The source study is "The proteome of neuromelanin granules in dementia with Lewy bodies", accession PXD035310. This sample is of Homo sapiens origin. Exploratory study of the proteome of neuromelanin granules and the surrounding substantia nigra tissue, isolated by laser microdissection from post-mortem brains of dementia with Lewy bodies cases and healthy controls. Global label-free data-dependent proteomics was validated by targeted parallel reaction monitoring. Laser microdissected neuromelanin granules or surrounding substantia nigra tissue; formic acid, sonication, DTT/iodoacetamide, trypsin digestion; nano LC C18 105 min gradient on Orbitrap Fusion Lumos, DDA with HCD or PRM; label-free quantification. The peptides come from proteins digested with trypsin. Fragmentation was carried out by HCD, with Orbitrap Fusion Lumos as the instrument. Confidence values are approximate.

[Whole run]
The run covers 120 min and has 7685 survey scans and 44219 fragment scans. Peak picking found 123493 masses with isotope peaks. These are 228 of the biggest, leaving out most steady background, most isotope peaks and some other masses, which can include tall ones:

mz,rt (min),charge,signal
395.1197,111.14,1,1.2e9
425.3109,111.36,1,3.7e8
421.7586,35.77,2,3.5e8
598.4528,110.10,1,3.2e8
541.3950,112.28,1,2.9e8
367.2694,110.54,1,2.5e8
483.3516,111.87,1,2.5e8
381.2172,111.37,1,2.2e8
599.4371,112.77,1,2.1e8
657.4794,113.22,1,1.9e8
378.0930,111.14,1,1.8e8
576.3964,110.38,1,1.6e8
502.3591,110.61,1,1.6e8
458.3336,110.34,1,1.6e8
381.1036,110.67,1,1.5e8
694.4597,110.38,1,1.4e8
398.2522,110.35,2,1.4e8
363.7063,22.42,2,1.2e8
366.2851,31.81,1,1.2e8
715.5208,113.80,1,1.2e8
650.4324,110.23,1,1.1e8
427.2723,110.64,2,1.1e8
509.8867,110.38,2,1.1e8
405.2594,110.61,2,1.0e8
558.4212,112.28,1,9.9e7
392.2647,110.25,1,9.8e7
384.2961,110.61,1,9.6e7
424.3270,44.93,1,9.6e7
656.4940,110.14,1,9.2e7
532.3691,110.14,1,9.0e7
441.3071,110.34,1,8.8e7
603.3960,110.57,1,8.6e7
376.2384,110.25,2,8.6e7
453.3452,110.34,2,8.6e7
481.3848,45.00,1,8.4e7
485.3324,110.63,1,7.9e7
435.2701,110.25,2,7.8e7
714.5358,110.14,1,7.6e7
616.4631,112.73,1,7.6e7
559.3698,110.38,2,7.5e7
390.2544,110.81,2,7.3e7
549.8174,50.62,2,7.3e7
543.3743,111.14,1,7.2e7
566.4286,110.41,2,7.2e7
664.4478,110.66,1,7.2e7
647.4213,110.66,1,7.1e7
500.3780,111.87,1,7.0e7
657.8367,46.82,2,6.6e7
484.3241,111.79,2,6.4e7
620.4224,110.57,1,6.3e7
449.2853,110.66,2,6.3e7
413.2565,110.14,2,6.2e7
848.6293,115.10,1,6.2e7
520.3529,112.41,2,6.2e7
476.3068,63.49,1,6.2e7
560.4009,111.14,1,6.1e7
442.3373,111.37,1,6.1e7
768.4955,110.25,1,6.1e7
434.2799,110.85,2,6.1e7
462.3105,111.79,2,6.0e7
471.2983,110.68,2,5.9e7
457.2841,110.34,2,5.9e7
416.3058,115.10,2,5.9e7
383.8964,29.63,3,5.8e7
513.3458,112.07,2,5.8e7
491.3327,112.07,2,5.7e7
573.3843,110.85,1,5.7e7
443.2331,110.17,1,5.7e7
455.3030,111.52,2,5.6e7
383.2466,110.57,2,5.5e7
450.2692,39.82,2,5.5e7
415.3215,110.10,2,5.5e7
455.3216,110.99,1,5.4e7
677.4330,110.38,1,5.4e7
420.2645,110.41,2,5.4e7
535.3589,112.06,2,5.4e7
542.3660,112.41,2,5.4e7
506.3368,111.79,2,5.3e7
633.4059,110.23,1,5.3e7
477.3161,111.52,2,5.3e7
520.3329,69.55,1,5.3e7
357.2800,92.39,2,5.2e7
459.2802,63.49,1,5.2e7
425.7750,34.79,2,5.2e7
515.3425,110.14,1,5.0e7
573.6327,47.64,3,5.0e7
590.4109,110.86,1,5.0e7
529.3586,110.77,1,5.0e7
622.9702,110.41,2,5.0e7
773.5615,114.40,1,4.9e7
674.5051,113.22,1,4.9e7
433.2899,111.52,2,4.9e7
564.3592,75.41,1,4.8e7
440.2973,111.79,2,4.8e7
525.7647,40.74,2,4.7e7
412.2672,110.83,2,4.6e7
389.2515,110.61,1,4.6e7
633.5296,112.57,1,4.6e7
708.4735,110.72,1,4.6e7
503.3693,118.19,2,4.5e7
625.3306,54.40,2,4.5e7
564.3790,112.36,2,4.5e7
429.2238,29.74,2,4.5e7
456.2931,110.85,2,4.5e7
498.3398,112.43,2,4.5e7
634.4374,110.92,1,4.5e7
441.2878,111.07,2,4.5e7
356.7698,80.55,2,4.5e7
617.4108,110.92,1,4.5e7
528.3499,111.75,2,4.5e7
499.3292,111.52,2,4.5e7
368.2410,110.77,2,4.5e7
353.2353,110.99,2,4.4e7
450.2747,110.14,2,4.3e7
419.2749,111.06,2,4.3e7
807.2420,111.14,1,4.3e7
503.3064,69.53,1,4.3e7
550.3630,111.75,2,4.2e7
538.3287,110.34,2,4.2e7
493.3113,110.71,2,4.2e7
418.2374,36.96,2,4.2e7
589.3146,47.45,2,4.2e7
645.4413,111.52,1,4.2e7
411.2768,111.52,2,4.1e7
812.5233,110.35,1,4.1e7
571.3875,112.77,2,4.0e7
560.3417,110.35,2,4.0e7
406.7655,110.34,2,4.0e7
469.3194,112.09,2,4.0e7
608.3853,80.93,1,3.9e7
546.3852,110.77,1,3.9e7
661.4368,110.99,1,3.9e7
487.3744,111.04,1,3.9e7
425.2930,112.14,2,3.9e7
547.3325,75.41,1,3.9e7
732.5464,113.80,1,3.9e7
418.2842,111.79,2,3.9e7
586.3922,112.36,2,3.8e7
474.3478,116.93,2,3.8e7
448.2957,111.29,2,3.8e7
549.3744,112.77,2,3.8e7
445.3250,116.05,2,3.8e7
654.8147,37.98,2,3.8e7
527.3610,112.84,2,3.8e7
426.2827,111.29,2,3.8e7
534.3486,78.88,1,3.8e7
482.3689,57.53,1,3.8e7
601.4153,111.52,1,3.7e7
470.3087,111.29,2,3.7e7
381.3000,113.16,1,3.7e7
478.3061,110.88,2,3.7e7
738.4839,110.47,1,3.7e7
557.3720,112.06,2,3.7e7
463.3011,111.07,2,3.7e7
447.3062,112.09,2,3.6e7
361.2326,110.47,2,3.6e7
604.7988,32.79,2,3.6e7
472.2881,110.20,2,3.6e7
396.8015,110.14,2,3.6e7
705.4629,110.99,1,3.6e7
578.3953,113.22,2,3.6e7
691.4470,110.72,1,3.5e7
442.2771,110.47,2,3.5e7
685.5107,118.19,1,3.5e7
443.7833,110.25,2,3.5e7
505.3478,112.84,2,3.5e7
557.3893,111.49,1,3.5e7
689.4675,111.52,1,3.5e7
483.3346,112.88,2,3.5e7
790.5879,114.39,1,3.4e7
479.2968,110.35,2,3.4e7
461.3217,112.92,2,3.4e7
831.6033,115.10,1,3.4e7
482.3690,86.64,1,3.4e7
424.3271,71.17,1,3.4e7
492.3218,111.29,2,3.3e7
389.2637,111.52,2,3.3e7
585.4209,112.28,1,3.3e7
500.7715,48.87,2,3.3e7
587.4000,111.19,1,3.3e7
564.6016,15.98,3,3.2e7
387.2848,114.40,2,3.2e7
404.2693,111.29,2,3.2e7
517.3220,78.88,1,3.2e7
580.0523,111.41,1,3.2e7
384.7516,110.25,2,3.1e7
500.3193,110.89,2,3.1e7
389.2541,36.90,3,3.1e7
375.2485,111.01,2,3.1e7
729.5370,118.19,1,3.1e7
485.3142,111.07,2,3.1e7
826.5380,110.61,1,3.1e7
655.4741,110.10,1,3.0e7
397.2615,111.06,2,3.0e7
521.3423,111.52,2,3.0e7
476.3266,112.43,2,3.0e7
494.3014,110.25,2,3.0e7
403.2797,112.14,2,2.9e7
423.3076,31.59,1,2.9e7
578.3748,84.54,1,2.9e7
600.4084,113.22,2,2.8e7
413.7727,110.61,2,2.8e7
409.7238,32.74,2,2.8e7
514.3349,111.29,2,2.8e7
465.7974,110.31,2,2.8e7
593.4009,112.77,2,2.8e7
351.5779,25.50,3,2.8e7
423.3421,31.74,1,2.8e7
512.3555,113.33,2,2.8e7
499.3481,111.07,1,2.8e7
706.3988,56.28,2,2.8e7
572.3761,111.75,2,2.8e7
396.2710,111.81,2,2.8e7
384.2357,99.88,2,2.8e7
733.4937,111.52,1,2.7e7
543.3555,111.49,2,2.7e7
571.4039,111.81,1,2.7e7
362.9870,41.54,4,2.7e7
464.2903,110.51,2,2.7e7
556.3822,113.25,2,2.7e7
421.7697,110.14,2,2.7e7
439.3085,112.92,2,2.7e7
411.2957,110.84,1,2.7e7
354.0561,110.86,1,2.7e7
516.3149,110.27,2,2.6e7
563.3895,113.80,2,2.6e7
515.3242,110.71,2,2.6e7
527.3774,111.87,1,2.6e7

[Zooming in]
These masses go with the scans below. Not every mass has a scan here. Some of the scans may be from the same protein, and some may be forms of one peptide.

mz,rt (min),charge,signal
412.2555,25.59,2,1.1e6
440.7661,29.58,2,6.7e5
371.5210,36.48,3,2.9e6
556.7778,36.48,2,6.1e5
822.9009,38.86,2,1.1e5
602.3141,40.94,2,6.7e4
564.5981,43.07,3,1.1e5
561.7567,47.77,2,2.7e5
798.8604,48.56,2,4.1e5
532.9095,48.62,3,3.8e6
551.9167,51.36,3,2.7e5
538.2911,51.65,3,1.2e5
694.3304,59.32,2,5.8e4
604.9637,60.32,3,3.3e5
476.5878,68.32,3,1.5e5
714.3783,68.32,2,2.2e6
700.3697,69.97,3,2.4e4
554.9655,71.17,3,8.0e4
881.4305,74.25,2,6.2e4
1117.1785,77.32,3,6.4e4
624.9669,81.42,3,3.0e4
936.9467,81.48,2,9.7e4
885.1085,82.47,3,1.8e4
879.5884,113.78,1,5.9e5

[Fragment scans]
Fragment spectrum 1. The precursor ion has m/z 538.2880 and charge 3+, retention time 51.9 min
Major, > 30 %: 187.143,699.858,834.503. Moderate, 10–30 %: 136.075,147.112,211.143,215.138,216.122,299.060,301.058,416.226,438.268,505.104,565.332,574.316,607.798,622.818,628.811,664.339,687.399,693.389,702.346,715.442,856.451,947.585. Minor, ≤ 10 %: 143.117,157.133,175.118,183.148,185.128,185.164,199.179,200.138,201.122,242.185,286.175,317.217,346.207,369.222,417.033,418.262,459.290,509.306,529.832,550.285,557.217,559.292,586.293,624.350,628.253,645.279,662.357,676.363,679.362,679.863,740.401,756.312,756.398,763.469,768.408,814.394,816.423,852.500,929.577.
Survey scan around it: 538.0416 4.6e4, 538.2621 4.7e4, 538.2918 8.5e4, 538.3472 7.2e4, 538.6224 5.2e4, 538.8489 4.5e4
Assigned peaks:
175.118 y1
715.442 y7
852.500 y8
550.285 y10^2
607.798 y11^2
664.339 y12^2
699.858 y13^2
756.398 y14^2
215.138 b2
286.175 b3
187.143 a2
157.133 internal-LA-CO
185.128 internal-LA
201.122 internal-TV
Top candidate: TLAIDSC[Carbamidomethyl]HGTVVALR [0.99]
Protein: Sialate O-acetylesterase (SIAE, Q9HAT2)

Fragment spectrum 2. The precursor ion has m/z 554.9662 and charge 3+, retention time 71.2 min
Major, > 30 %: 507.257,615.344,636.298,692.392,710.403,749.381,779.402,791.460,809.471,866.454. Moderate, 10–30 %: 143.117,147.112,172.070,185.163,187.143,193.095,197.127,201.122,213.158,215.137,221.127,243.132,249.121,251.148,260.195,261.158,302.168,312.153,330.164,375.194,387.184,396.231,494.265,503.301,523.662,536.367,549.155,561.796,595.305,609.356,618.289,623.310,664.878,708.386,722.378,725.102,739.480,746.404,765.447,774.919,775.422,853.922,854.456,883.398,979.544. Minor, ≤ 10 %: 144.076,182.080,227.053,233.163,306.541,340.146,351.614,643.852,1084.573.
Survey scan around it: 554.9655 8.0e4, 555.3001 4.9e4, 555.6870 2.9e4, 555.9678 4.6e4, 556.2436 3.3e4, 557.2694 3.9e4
Assigned peaks: no assignments
Top candidate: no confident match

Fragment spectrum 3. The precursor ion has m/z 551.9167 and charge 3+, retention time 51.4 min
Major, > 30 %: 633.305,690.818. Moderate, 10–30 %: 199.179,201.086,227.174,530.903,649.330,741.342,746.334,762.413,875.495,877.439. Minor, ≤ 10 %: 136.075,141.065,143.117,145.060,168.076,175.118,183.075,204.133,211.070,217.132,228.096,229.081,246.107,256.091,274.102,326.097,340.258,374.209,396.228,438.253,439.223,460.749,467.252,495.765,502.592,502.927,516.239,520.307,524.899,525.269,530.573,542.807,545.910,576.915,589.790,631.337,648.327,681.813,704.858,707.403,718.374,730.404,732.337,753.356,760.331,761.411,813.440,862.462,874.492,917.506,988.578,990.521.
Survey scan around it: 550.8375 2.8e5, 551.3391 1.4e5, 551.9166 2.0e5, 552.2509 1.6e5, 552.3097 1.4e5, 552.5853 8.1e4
Assigned peaks:
175.118 y1
396.228 y6^2
460.749 y7^2
525.269 y8^2
589.790 y9^2
633.305 y10^2
690.818 y11^2
741.342 y12^2
274.102 b2
681.813 y11-H2O^2
732.337 y12-H2O^2
256.091 b2-H2O
145.060 a1
246.107 a2
545.910 prec-H2O^3
183.075 internal-EA-H2O
201.086 internal-EA
Top candidate: [Carbamidomethyl]-DTDSEEEIREAFR [0.70]; alternatively D[Carbamidomethyl]TDSEEEIREAFR [0.15]
Protein: Calmodulin-1 (CALM1, P0DP23)

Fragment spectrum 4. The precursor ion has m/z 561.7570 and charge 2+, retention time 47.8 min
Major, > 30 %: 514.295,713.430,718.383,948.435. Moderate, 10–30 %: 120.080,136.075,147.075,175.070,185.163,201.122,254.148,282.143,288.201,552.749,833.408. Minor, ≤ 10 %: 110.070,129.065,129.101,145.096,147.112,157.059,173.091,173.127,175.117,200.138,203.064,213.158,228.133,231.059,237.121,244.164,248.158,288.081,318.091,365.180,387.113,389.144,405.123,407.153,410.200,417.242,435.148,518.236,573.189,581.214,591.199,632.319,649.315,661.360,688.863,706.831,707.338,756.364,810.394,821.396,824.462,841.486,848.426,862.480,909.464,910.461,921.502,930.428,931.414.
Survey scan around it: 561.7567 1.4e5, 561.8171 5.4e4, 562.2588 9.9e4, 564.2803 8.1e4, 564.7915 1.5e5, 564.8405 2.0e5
Assigned peaks:
175.117 y1
288.201 y2
417.242 y3
514.295 y4
661.360 y5
718.383 y6
833.408 y7
948.435 y8
518.236 y9^2
175.070 b2
405.123 b4
930.428 y8-H2O
931.414 y8-NH3
157.059 b2-H2O
387.113 b4-H2O
591.199 b6-H2O
147.075 a2
552.749 prec-H2O^2
203.064 internal-SD
231.059 internal-DD
288.081 internal-DDG
318.091 internal-SDD
435.148 internal-DDGF
120.080 F immonium
Top candidate: SSDDGFPQ[Deamidated]IR [0.99]
Protein: Sialate O-acetylesterase (SIAE, Q9HAT2)

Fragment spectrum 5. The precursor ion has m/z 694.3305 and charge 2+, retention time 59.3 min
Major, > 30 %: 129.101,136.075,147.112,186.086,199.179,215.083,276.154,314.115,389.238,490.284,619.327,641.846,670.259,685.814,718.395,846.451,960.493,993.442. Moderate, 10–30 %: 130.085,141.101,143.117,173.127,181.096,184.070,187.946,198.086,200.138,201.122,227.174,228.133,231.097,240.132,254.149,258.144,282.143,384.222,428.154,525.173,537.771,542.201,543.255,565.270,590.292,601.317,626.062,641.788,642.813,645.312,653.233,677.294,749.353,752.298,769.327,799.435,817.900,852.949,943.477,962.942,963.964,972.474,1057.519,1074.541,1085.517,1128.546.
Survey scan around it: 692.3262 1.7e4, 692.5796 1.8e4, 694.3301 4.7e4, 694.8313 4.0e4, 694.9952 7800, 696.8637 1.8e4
Assigned peaks: no assignments
Top candidate: no reliable match

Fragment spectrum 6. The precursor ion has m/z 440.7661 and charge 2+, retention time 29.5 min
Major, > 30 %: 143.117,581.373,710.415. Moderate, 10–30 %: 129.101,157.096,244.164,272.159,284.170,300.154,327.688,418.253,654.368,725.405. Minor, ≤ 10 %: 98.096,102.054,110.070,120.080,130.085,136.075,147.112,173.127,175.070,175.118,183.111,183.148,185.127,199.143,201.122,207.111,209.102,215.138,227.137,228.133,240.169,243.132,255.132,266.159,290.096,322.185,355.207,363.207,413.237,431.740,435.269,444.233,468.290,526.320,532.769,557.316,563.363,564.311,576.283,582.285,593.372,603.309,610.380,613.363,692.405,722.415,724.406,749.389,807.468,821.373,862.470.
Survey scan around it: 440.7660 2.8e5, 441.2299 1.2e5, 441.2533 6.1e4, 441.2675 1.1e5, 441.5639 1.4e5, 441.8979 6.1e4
Assigned peaks:
147.112 y1
284.170 y2
355.207 y3
468.290 y4
581.373 y5
710.415 y6
300.154 b2
413.237 b3
526.320 b4
129.101 y1-H2O
130.085 y1-NH3
266.159 y2-H2O
692.405 y6-H2O
143.117 a1
272.159 a2
185.127 internal-LA
209.102 internal-AH
215.138 internal-EL-CO
243.132 internal-EL
322.185 internal-LAH
435.269 internal-LLAH
102.054 E immonium
110.070 H immonium
Top candidate: [Carbamidomethyl]-IELLAHK [0.85]
Protein: Sialate O-acetylesterase (SIAE, Q9HAT2)

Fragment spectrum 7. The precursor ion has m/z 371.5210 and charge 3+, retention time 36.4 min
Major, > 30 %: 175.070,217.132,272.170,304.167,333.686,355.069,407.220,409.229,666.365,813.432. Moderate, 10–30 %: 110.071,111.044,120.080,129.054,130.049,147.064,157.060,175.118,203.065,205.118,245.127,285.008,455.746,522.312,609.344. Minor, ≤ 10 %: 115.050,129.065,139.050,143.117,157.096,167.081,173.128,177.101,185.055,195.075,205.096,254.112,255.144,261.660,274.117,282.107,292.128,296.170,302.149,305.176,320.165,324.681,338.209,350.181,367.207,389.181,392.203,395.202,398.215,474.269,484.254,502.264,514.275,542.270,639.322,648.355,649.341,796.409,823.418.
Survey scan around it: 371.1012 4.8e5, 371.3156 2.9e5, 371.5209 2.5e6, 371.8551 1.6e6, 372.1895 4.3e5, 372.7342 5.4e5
Assigned peaks:
175.118 y1
272.170 y2
409.229 y3
205.118 y3^2
522.312 y4
261.660 y4^2
609.344 y5
305.176 y5^2
666.365 y6
333.686 y6^2
813.432 y7
407.220 y7^2
455.746 y8^2
304.167 y8^3
203.065 b2
255.144 y2-NH3
392.203 y3-NH3
296.170 y5-H2O^2
648.355 y6-H2O
649.341 y6-NH3
324.681 y6-H2O^2
796.409 y7-NH3
398.215 y7-H2O^2
185.055 b2-H2O
282.107 b3-H2O
175.070 a2
177.101 internal-FG-CO
205.096 internal-FG
217.132 internal-PF-CO
245.127 internal-PF
274.117 internal-FGS-H2O
292.128 internal-FGS
302.149 internal-PFG
389.181 internal-SPFG
395.202 internal-GSIH
502.264 internal-PFGSI
639.322 internal-PFGSIH
110.071 H immonium
120.080 F immonium
Top candidate: DSPFGSIHPR [0.99]
Protein: Sialate O-acetylesterase (SIAE, Q9HAT2)

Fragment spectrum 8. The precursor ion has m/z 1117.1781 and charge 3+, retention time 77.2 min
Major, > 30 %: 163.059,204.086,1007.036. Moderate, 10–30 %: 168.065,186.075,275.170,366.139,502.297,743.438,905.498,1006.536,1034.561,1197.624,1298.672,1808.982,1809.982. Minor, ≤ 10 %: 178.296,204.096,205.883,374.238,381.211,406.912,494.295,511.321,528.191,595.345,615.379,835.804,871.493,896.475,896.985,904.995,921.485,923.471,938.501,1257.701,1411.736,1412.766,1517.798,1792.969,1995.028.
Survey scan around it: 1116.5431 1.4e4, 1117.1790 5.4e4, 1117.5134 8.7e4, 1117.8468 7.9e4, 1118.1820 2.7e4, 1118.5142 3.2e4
Assigned peaks:
275.170 y2
374.238 y3
502.297 y4
615.379 y5
743.438 y6
871.493 y7
1034.561 y8
1197.624 y9
1298.672 y10
511.321 b5
938.501 b8
381.211 b4-NH3
494.295 b5-NH3
595.345 b6-NH3
1517.798 b13-NH3
168.065 ox HexNAc-2H2O
186.075 ox HexNAc-H2O
204.086 ox HexNAc
366.139 ox HexHexNAc
528.191 ox Hex2HexNAc
904.995 Y0^2
1006.536 Y1^2
1808.982 Y0
905.498 Y0^2 isotope
1007.036 Y1^2 isotope
1809.982 Y0 isotope
Top candidate: GLLN[Glycan:HexNAc2Hex7]LTYYQQIQVQK [0.90]
Protein: Sialate O-acetylesterase (SIAE, Q9HAT2)

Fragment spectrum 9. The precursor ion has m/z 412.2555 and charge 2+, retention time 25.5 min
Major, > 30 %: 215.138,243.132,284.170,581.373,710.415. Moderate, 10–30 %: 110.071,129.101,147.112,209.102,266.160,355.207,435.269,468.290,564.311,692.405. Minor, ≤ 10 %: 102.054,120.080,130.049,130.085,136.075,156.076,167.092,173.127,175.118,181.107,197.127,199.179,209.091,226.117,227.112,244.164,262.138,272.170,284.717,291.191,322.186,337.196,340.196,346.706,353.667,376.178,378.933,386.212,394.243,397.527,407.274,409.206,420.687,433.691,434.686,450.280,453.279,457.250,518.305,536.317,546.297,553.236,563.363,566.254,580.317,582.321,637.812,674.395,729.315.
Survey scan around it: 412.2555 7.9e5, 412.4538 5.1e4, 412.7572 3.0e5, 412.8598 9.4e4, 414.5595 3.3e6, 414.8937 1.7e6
Relative to scan 6, this peptide measures about 57.02 Da lighter. Recurring here: scan 6's y1, y2, y3, y4, y5 and y6. Shifted by that mass: that scan's b2 to 243.132.
Assigned peaks:
147.112 y1
284.170 y2
355.207 y3
468.290 y4
581.373 y5
291.191 y5^2
710.415 y6
243.132 b2
129.101 y1-H2O
130.085 y1-NH3
266.160 y2-H2O
337.196 y3-H2O
450.280 y4-H2O
692.405 y6-H2O
346.706 y6-H2O^2
215.138 a2
181.107 internal-AH-CO
209.102 internal-AH
322.186 internal-LAH
435.269 internal-LLAH
102.054 E immonium
110.071 H immonium
Top candidate: IELLAHK [0.99]
Protein: Sialate O-acetylesterase (SIAE, Q9HAT2)

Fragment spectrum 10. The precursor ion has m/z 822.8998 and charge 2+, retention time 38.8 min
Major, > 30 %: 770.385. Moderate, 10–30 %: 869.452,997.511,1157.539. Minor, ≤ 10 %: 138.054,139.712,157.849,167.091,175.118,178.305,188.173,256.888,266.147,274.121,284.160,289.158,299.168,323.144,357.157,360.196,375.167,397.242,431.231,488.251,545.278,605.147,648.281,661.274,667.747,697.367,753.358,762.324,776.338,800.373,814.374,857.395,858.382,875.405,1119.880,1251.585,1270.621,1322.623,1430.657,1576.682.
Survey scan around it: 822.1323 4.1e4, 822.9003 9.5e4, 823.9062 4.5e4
Assigned peaks:
175.118 y1
289.158 y2
360.196 y3
431.231 y4
545.278 y5
770.385 y7
869.452 y8
997.511 y9
1157.539 y10
1270.621 y11
1430.657 y12
375.167 b3
488.251 b4
648.281 b5
776.338 b6
875.405 b7
753.358 y7-NH3
357.157 b3-H2O
857.395 b7-H2O
858.382 b7-NH3
814.374 prec-NH3^2
274.121 internal-C[Carbamidomethyl]L
Top candidate: ITC[Carbamidomethyl]LC[Carbamidomethyl]QVPQNAANR [0.99]
Protein: Alanine--tRNA ligase, cytoplasmic (AARS1, P49588)

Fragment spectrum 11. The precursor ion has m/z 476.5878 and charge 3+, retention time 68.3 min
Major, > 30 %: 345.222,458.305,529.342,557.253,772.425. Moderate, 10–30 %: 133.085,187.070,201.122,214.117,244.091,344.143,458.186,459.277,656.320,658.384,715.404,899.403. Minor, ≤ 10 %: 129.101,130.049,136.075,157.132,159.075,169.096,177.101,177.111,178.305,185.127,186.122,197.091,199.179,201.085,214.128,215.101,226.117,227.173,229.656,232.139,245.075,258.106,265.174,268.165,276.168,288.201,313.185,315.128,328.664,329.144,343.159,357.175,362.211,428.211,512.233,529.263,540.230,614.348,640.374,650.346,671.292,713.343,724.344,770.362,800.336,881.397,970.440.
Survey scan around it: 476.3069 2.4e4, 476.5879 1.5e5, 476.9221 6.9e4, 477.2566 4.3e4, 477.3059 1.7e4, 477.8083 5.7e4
Assigned peaks:
288.201 y2
345.222 y3
458.305 y4
229.656 y4^2
529.342 y5
265.174 y5^2
658.384 y6
715.404 y7
772.425 y8
214.117 b2
313.185 b3
428.211 b4
557.253 b5
656.320 b6
713.343 b7
770.362 b8
899.403 b9
970.440 b10
640.374 y6-H2O
197.091 b2-NH3
540.230 b5-NH3
881.397 b9-H2O
186.122 a2
157.132 internal-AL-CO
159.075 internal-GE-CO
185.127 internal-AL
187.070 internal-GE
201.085 internal-EA
214.128 internal-GR
215.101 internal-VD
244.091 internal-GGE
245.075 internal-DE
258.106 internal-GEA
315.128 internal-GGEA
329.144 internal-NVD
343.159 internal-EVGG
344.143 internal-VDE
458.186 internal-NVDE
Top candidate: VNVDEVGGEALGRL [0.99]
Protein: Hemoglobin subunit beta (HBB, P68871) (or a close relative)

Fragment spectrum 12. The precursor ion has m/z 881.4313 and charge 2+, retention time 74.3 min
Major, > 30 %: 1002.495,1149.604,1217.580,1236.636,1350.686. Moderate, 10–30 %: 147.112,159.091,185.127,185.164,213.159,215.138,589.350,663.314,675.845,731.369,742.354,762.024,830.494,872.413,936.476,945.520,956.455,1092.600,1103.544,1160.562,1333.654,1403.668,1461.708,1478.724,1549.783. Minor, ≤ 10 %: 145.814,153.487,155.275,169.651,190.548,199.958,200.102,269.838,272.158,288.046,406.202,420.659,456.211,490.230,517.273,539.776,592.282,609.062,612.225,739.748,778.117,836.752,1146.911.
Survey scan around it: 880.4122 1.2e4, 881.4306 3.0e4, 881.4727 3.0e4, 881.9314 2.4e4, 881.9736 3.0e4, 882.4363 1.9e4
Assigned peaks:
406.202 y4
592.282 y5
663.314 y6
1002.495 y9
1103.544 y10
1160.562 y11
1217.580 y12
1403.668 y13
185.127 b2
272.158 b3
742.354 b8-H2O
872.413 prec-H2O^2
159.091 W immonium
Top candidate: IASSWGGTPIEAWSSGR [0.99]
Protein: Sialate O-acetylesterase (SIAE, Q9HAT2)

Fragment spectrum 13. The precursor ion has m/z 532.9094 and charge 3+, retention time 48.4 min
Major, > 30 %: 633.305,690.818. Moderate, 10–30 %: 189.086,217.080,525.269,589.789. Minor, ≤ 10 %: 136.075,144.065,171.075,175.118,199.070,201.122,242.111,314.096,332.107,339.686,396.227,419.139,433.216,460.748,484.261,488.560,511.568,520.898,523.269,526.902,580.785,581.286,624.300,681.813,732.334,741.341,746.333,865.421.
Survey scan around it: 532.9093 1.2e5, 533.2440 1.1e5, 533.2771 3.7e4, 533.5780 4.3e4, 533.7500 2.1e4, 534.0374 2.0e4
Assigned peaks:
175.118 y1
339.686 y5^2
396.227 y6^2
460.748 y7^2
525.269 y8^2
589.789 y9^2
633.305 y10^2
690.818 y11^2
741.341 y12^2
217.080 b2
332.107 b3
419.139 b4
580.785 y9-H2O^2
624.300 y10-H2O^2
681.813 y11-H2O^2
732.334 y12-H2O^2
199.070 b2-H2O
314.096 b3-H2O
189.086 a2
526.902 prec-H2O^3
581.286 y9-H2O^2 isotope
Top candidate: DTDSEEEIREAFR [0.99]
Protein: Calmodulin-1 (CALM1, P0DP23)

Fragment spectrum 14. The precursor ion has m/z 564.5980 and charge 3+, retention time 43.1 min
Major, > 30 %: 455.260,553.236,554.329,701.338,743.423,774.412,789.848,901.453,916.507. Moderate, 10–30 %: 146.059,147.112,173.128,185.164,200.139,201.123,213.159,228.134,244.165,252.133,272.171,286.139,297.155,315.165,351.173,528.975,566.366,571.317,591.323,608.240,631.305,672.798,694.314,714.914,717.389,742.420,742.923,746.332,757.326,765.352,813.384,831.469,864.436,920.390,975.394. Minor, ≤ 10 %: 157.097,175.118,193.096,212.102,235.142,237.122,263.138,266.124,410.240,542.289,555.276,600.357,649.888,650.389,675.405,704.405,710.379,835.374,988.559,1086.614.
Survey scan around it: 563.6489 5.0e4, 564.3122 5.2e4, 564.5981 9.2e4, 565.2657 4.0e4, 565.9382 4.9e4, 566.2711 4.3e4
Assigned peaks:
147.112 y1
244.165 y2
455.260 y4
228.134 y4^2
554.329 y5
717.389 y6
774.412 y7
975.394 b8
Top candidate: W[Dioxidation]HQTADFGYVPNPK [0.35]
Protein: Sialate O-acetylesterase (SIAE, Q9HAT2), if the peptide is right

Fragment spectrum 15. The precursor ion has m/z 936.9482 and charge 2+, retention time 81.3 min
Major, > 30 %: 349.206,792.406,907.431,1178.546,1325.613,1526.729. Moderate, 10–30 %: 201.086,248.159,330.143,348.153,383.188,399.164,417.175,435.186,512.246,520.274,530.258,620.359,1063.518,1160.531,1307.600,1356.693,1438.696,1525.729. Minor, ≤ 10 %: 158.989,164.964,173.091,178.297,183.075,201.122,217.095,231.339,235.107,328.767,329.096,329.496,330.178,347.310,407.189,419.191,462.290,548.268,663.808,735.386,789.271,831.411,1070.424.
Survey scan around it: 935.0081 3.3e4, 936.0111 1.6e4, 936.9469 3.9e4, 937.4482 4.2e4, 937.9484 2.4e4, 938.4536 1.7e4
Assigned peaks:
248.159 y2
349.206 y3
462.290 y4
620.359 y6
735.386 y7
792.406 y8
907.431 y9
1063.518 y10
1178.546 y11
1325.613 y12
1438.696 y13
1525.729 y14
201.086 b2
348.153 b3
435.186 b4
548.268 b5
1160.531 y11-H2O
1307.600 y12-H2O
183.075 b2-H2O
330.143 b3-H2O
417.175 b4-H2O
530.258 b5-H2O
173.091 a2
407.189 a4
520.274 a5
201.122 internal-SL
217.095 internal-FS-H2O
235.107 internal-FS
419.191 internal-FDK[Formyl]
1526.729 y14 isotope
Top candidate: EAFSLFDK[Formyl]DGDGTITTK [0.90]
Protein: Calmodulin-1 (CALM1, P0DP23)

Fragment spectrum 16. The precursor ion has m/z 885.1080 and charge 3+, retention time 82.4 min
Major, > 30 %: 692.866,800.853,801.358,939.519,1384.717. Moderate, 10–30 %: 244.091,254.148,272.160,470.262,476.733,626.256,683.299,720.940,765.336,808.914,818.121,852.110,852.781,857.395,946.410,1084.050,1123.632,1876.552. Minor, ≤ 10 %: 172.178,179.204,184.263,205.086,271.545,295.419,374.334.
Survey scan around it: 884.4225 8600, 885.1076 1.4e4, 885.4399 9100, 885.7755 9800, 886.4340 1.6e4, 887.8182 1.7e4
Assigned peaks: no assignments
Top candidate: no confident match

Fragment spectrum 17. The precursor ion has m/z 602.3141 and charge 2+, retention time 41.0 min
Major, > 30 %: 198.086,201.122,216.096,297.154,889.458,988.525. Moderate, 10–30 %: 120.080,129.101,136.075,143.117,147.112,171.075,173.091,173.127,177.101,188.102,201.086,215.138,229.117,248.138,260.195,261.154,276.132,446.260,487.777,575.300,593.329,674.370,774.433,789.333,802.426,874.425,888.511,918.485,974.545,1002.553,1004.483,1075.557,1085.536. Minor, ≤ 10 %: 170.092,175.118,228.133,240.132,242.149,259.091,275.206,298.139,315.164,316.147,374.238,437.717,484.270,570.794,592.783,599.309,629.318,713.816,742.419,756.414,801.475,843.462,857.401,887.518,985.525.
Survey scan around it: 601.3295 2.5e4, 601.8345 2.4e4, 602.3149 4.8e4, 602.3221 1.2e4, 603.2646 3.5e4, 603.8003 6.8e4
Assigned peaks:
147.112 y1
260.195 y2
446.260 y4
575.300 y5
674.370 y6
802.426 y7
889.458 y8
988.525 y9
1075.557 y10
216.096 b2
315.164 b3
629.318 b6
129.101 y1-H2O
198.086 b2-H2O
297.154 b3-H2O
188.102 a2
173.091 internal-EA-CO
201.086 internal-EA
201.122 internal-VE-CO
228.133 internal-QV
229.117 internal-VE
Top candidate: [Carbamidomethyl]-ASVSQVEADLK [0.80]
Protein: Cytoskeleton-associated protein 4 (CKAP4, Q07065), if the peptide is right

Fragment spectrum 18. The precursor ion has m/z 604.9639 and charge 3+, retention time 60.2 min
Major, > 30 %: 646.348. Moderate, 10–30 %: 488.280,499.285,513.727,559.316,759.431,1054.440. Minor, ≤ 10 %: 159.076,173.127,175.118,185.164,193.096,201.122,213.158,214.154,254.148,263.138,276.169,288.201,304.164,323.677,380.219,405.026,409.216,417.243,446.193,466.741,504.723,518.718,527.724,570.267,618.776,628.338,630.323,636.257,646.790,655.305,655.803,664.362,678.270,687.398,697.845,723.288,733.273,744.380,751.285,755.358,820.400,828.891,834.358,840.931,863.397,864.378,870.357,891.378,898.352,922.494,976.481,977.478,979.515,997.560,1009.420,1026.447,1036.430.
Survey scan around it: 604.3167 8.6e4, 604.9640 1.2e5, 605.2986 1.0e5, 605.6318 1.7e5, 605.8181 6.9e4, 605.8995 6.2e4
Assigned peaks:
175.118 y1
288.201 y2
417.243 y3
488.280 y4
559.316 y5
646.348 y6
323.677 y6^2
759.431 y7
380.219 y7^2
922.494 y8
979.515 y9
834.358 b7
891.378 b8
446.193 b8^2
1054.440 b9
527.724 b9^2
628.338 y6-H2O
1036.430 b9-H2O
518.718 b9-H2O^2
618.776 b11-H2O^2
1026.447 a9
159.076 internal-SA
173.127 internal-IS-CO
201.122 internal-IS
Top candidate: VFDK[Carboxymethyl]DGNGYISAAELR [0.65]
Protein: Calmodulin-1 (CALM1, P0DP23), if the peptide is right

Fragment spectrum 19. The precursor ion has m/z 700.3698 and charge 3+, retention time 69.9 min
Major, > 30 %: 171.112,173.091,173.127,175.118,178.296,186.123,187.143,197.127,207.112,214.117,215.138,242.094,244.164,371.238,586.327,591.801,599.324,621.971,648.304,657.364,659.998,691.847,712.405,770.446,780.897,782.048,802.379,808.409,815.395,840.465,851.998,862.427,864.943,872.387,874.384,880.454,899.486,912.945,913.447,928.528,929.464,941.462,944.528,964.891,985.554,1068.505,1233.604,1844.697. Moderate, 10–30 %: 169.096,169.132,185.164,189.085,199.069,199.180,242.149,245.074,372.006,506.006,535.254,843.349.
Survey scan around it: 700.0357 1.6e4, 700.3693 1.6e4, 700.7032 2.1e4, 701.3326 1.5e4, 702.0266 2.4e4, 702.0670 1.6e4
Assigned peaks:
175.118 y1
371.238 y3
186.123 y3^2
586.327 y5
657.364 y6
770.446 y7
899.486 y8
872.387 b9
1068.505 b11-H2O
242.149 internal-GAI
Top candidate: GSEHVAYGAITLELASQPVR as its M+1 isotope [0.90]
Protein: Metabotropic glutamate receptor 3 (GRM3, Q14832)

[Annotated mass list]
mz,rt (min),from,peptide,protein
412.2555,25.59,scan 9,IELLAHK,SIAE
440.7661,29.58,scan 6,[Carbamidomethyl]-IELLAHK,SIAE
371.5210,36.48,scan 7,DSPFGSIHPR,SIAE
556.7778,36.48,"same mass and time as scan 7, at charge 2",DSPFGSIHPR,SIAE
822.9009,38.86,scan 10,ITC[Carbamidomethyl]LC[Carbamidomethyl]QVPQNAANR,AARS1
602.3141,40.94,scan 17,[Carbamidomethyl]-ASVSQVEADLK (uncertain),"CKAP4, if the peptide is right"
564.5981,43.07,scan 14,W[Dioxidation]HQTADFGYVPNPK (only a guess),"SIAE, if the peptide is right"
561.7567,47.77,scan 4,SSDDGFPQ[Deamidated]IR,SIAE
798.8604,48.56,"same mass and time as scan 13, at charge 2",DTDSEEEIREAFR,CALM1
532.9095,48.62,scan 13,DTDSEEEIREAFR,CALM1
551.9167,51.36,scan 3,[Carbamidomethyl]-DTDSEEEIREAFR (site uncertain),CALM1
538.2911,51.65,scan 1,TLAIDSC[Carbamidomethyl]HGTVVALR,SIAE
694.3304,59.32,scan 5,unassigned,-
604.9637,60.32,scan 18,VFDK[Carboxymethyl]DGNGYISAAELR (uncertain),"CALM1, if the peptide is right"
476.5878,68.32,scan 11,VNVDEVGGEALGRL,HBB (or a close relative)
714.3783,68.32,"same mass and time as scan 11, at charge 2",VNVDEVGGEALGRL,HBB (or a close relative)
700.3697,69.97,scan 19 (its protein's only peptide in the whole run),GSEHVAYGAITLELASQPVR as its M+1 isotope,GRM3 (rests on one peptide)
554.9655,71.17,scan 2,unassigned,-
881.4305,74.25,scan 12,IASSWGGTPIEAWSSGR,SIAE
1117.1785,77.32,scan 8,GLLN[Glycan:HexNAc2Hex7]LTYYQQIQVQK,SIAE
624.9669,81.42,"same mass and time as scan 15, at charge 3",EAFSLFDK[Formyl]DGDGTITTK,CALM1
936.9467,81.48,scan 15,EAFSLFDK[Formyl]DGDGTITTK,CALM1
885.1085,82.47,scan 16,unassigned,-
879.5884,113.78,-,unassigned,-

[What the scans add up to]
- Scans 1, 4, 6, 7, 8, 9 and 12: 6 peptides of Sialate O-acetylesterase (SIAE, Q9HAT2). These scans cover residues 214-230, 331-340, 370-379, 412-433 and 465-479 of its 523 residues. Scan 14 may belong here too.
- Scans 3, 13 and 15: 2 peptides of Calmodulin-1 (CALM1, P0DP23). These scans cover residues 15-31 and 79-91 of its 149 residues. Scan 18 may belong here too.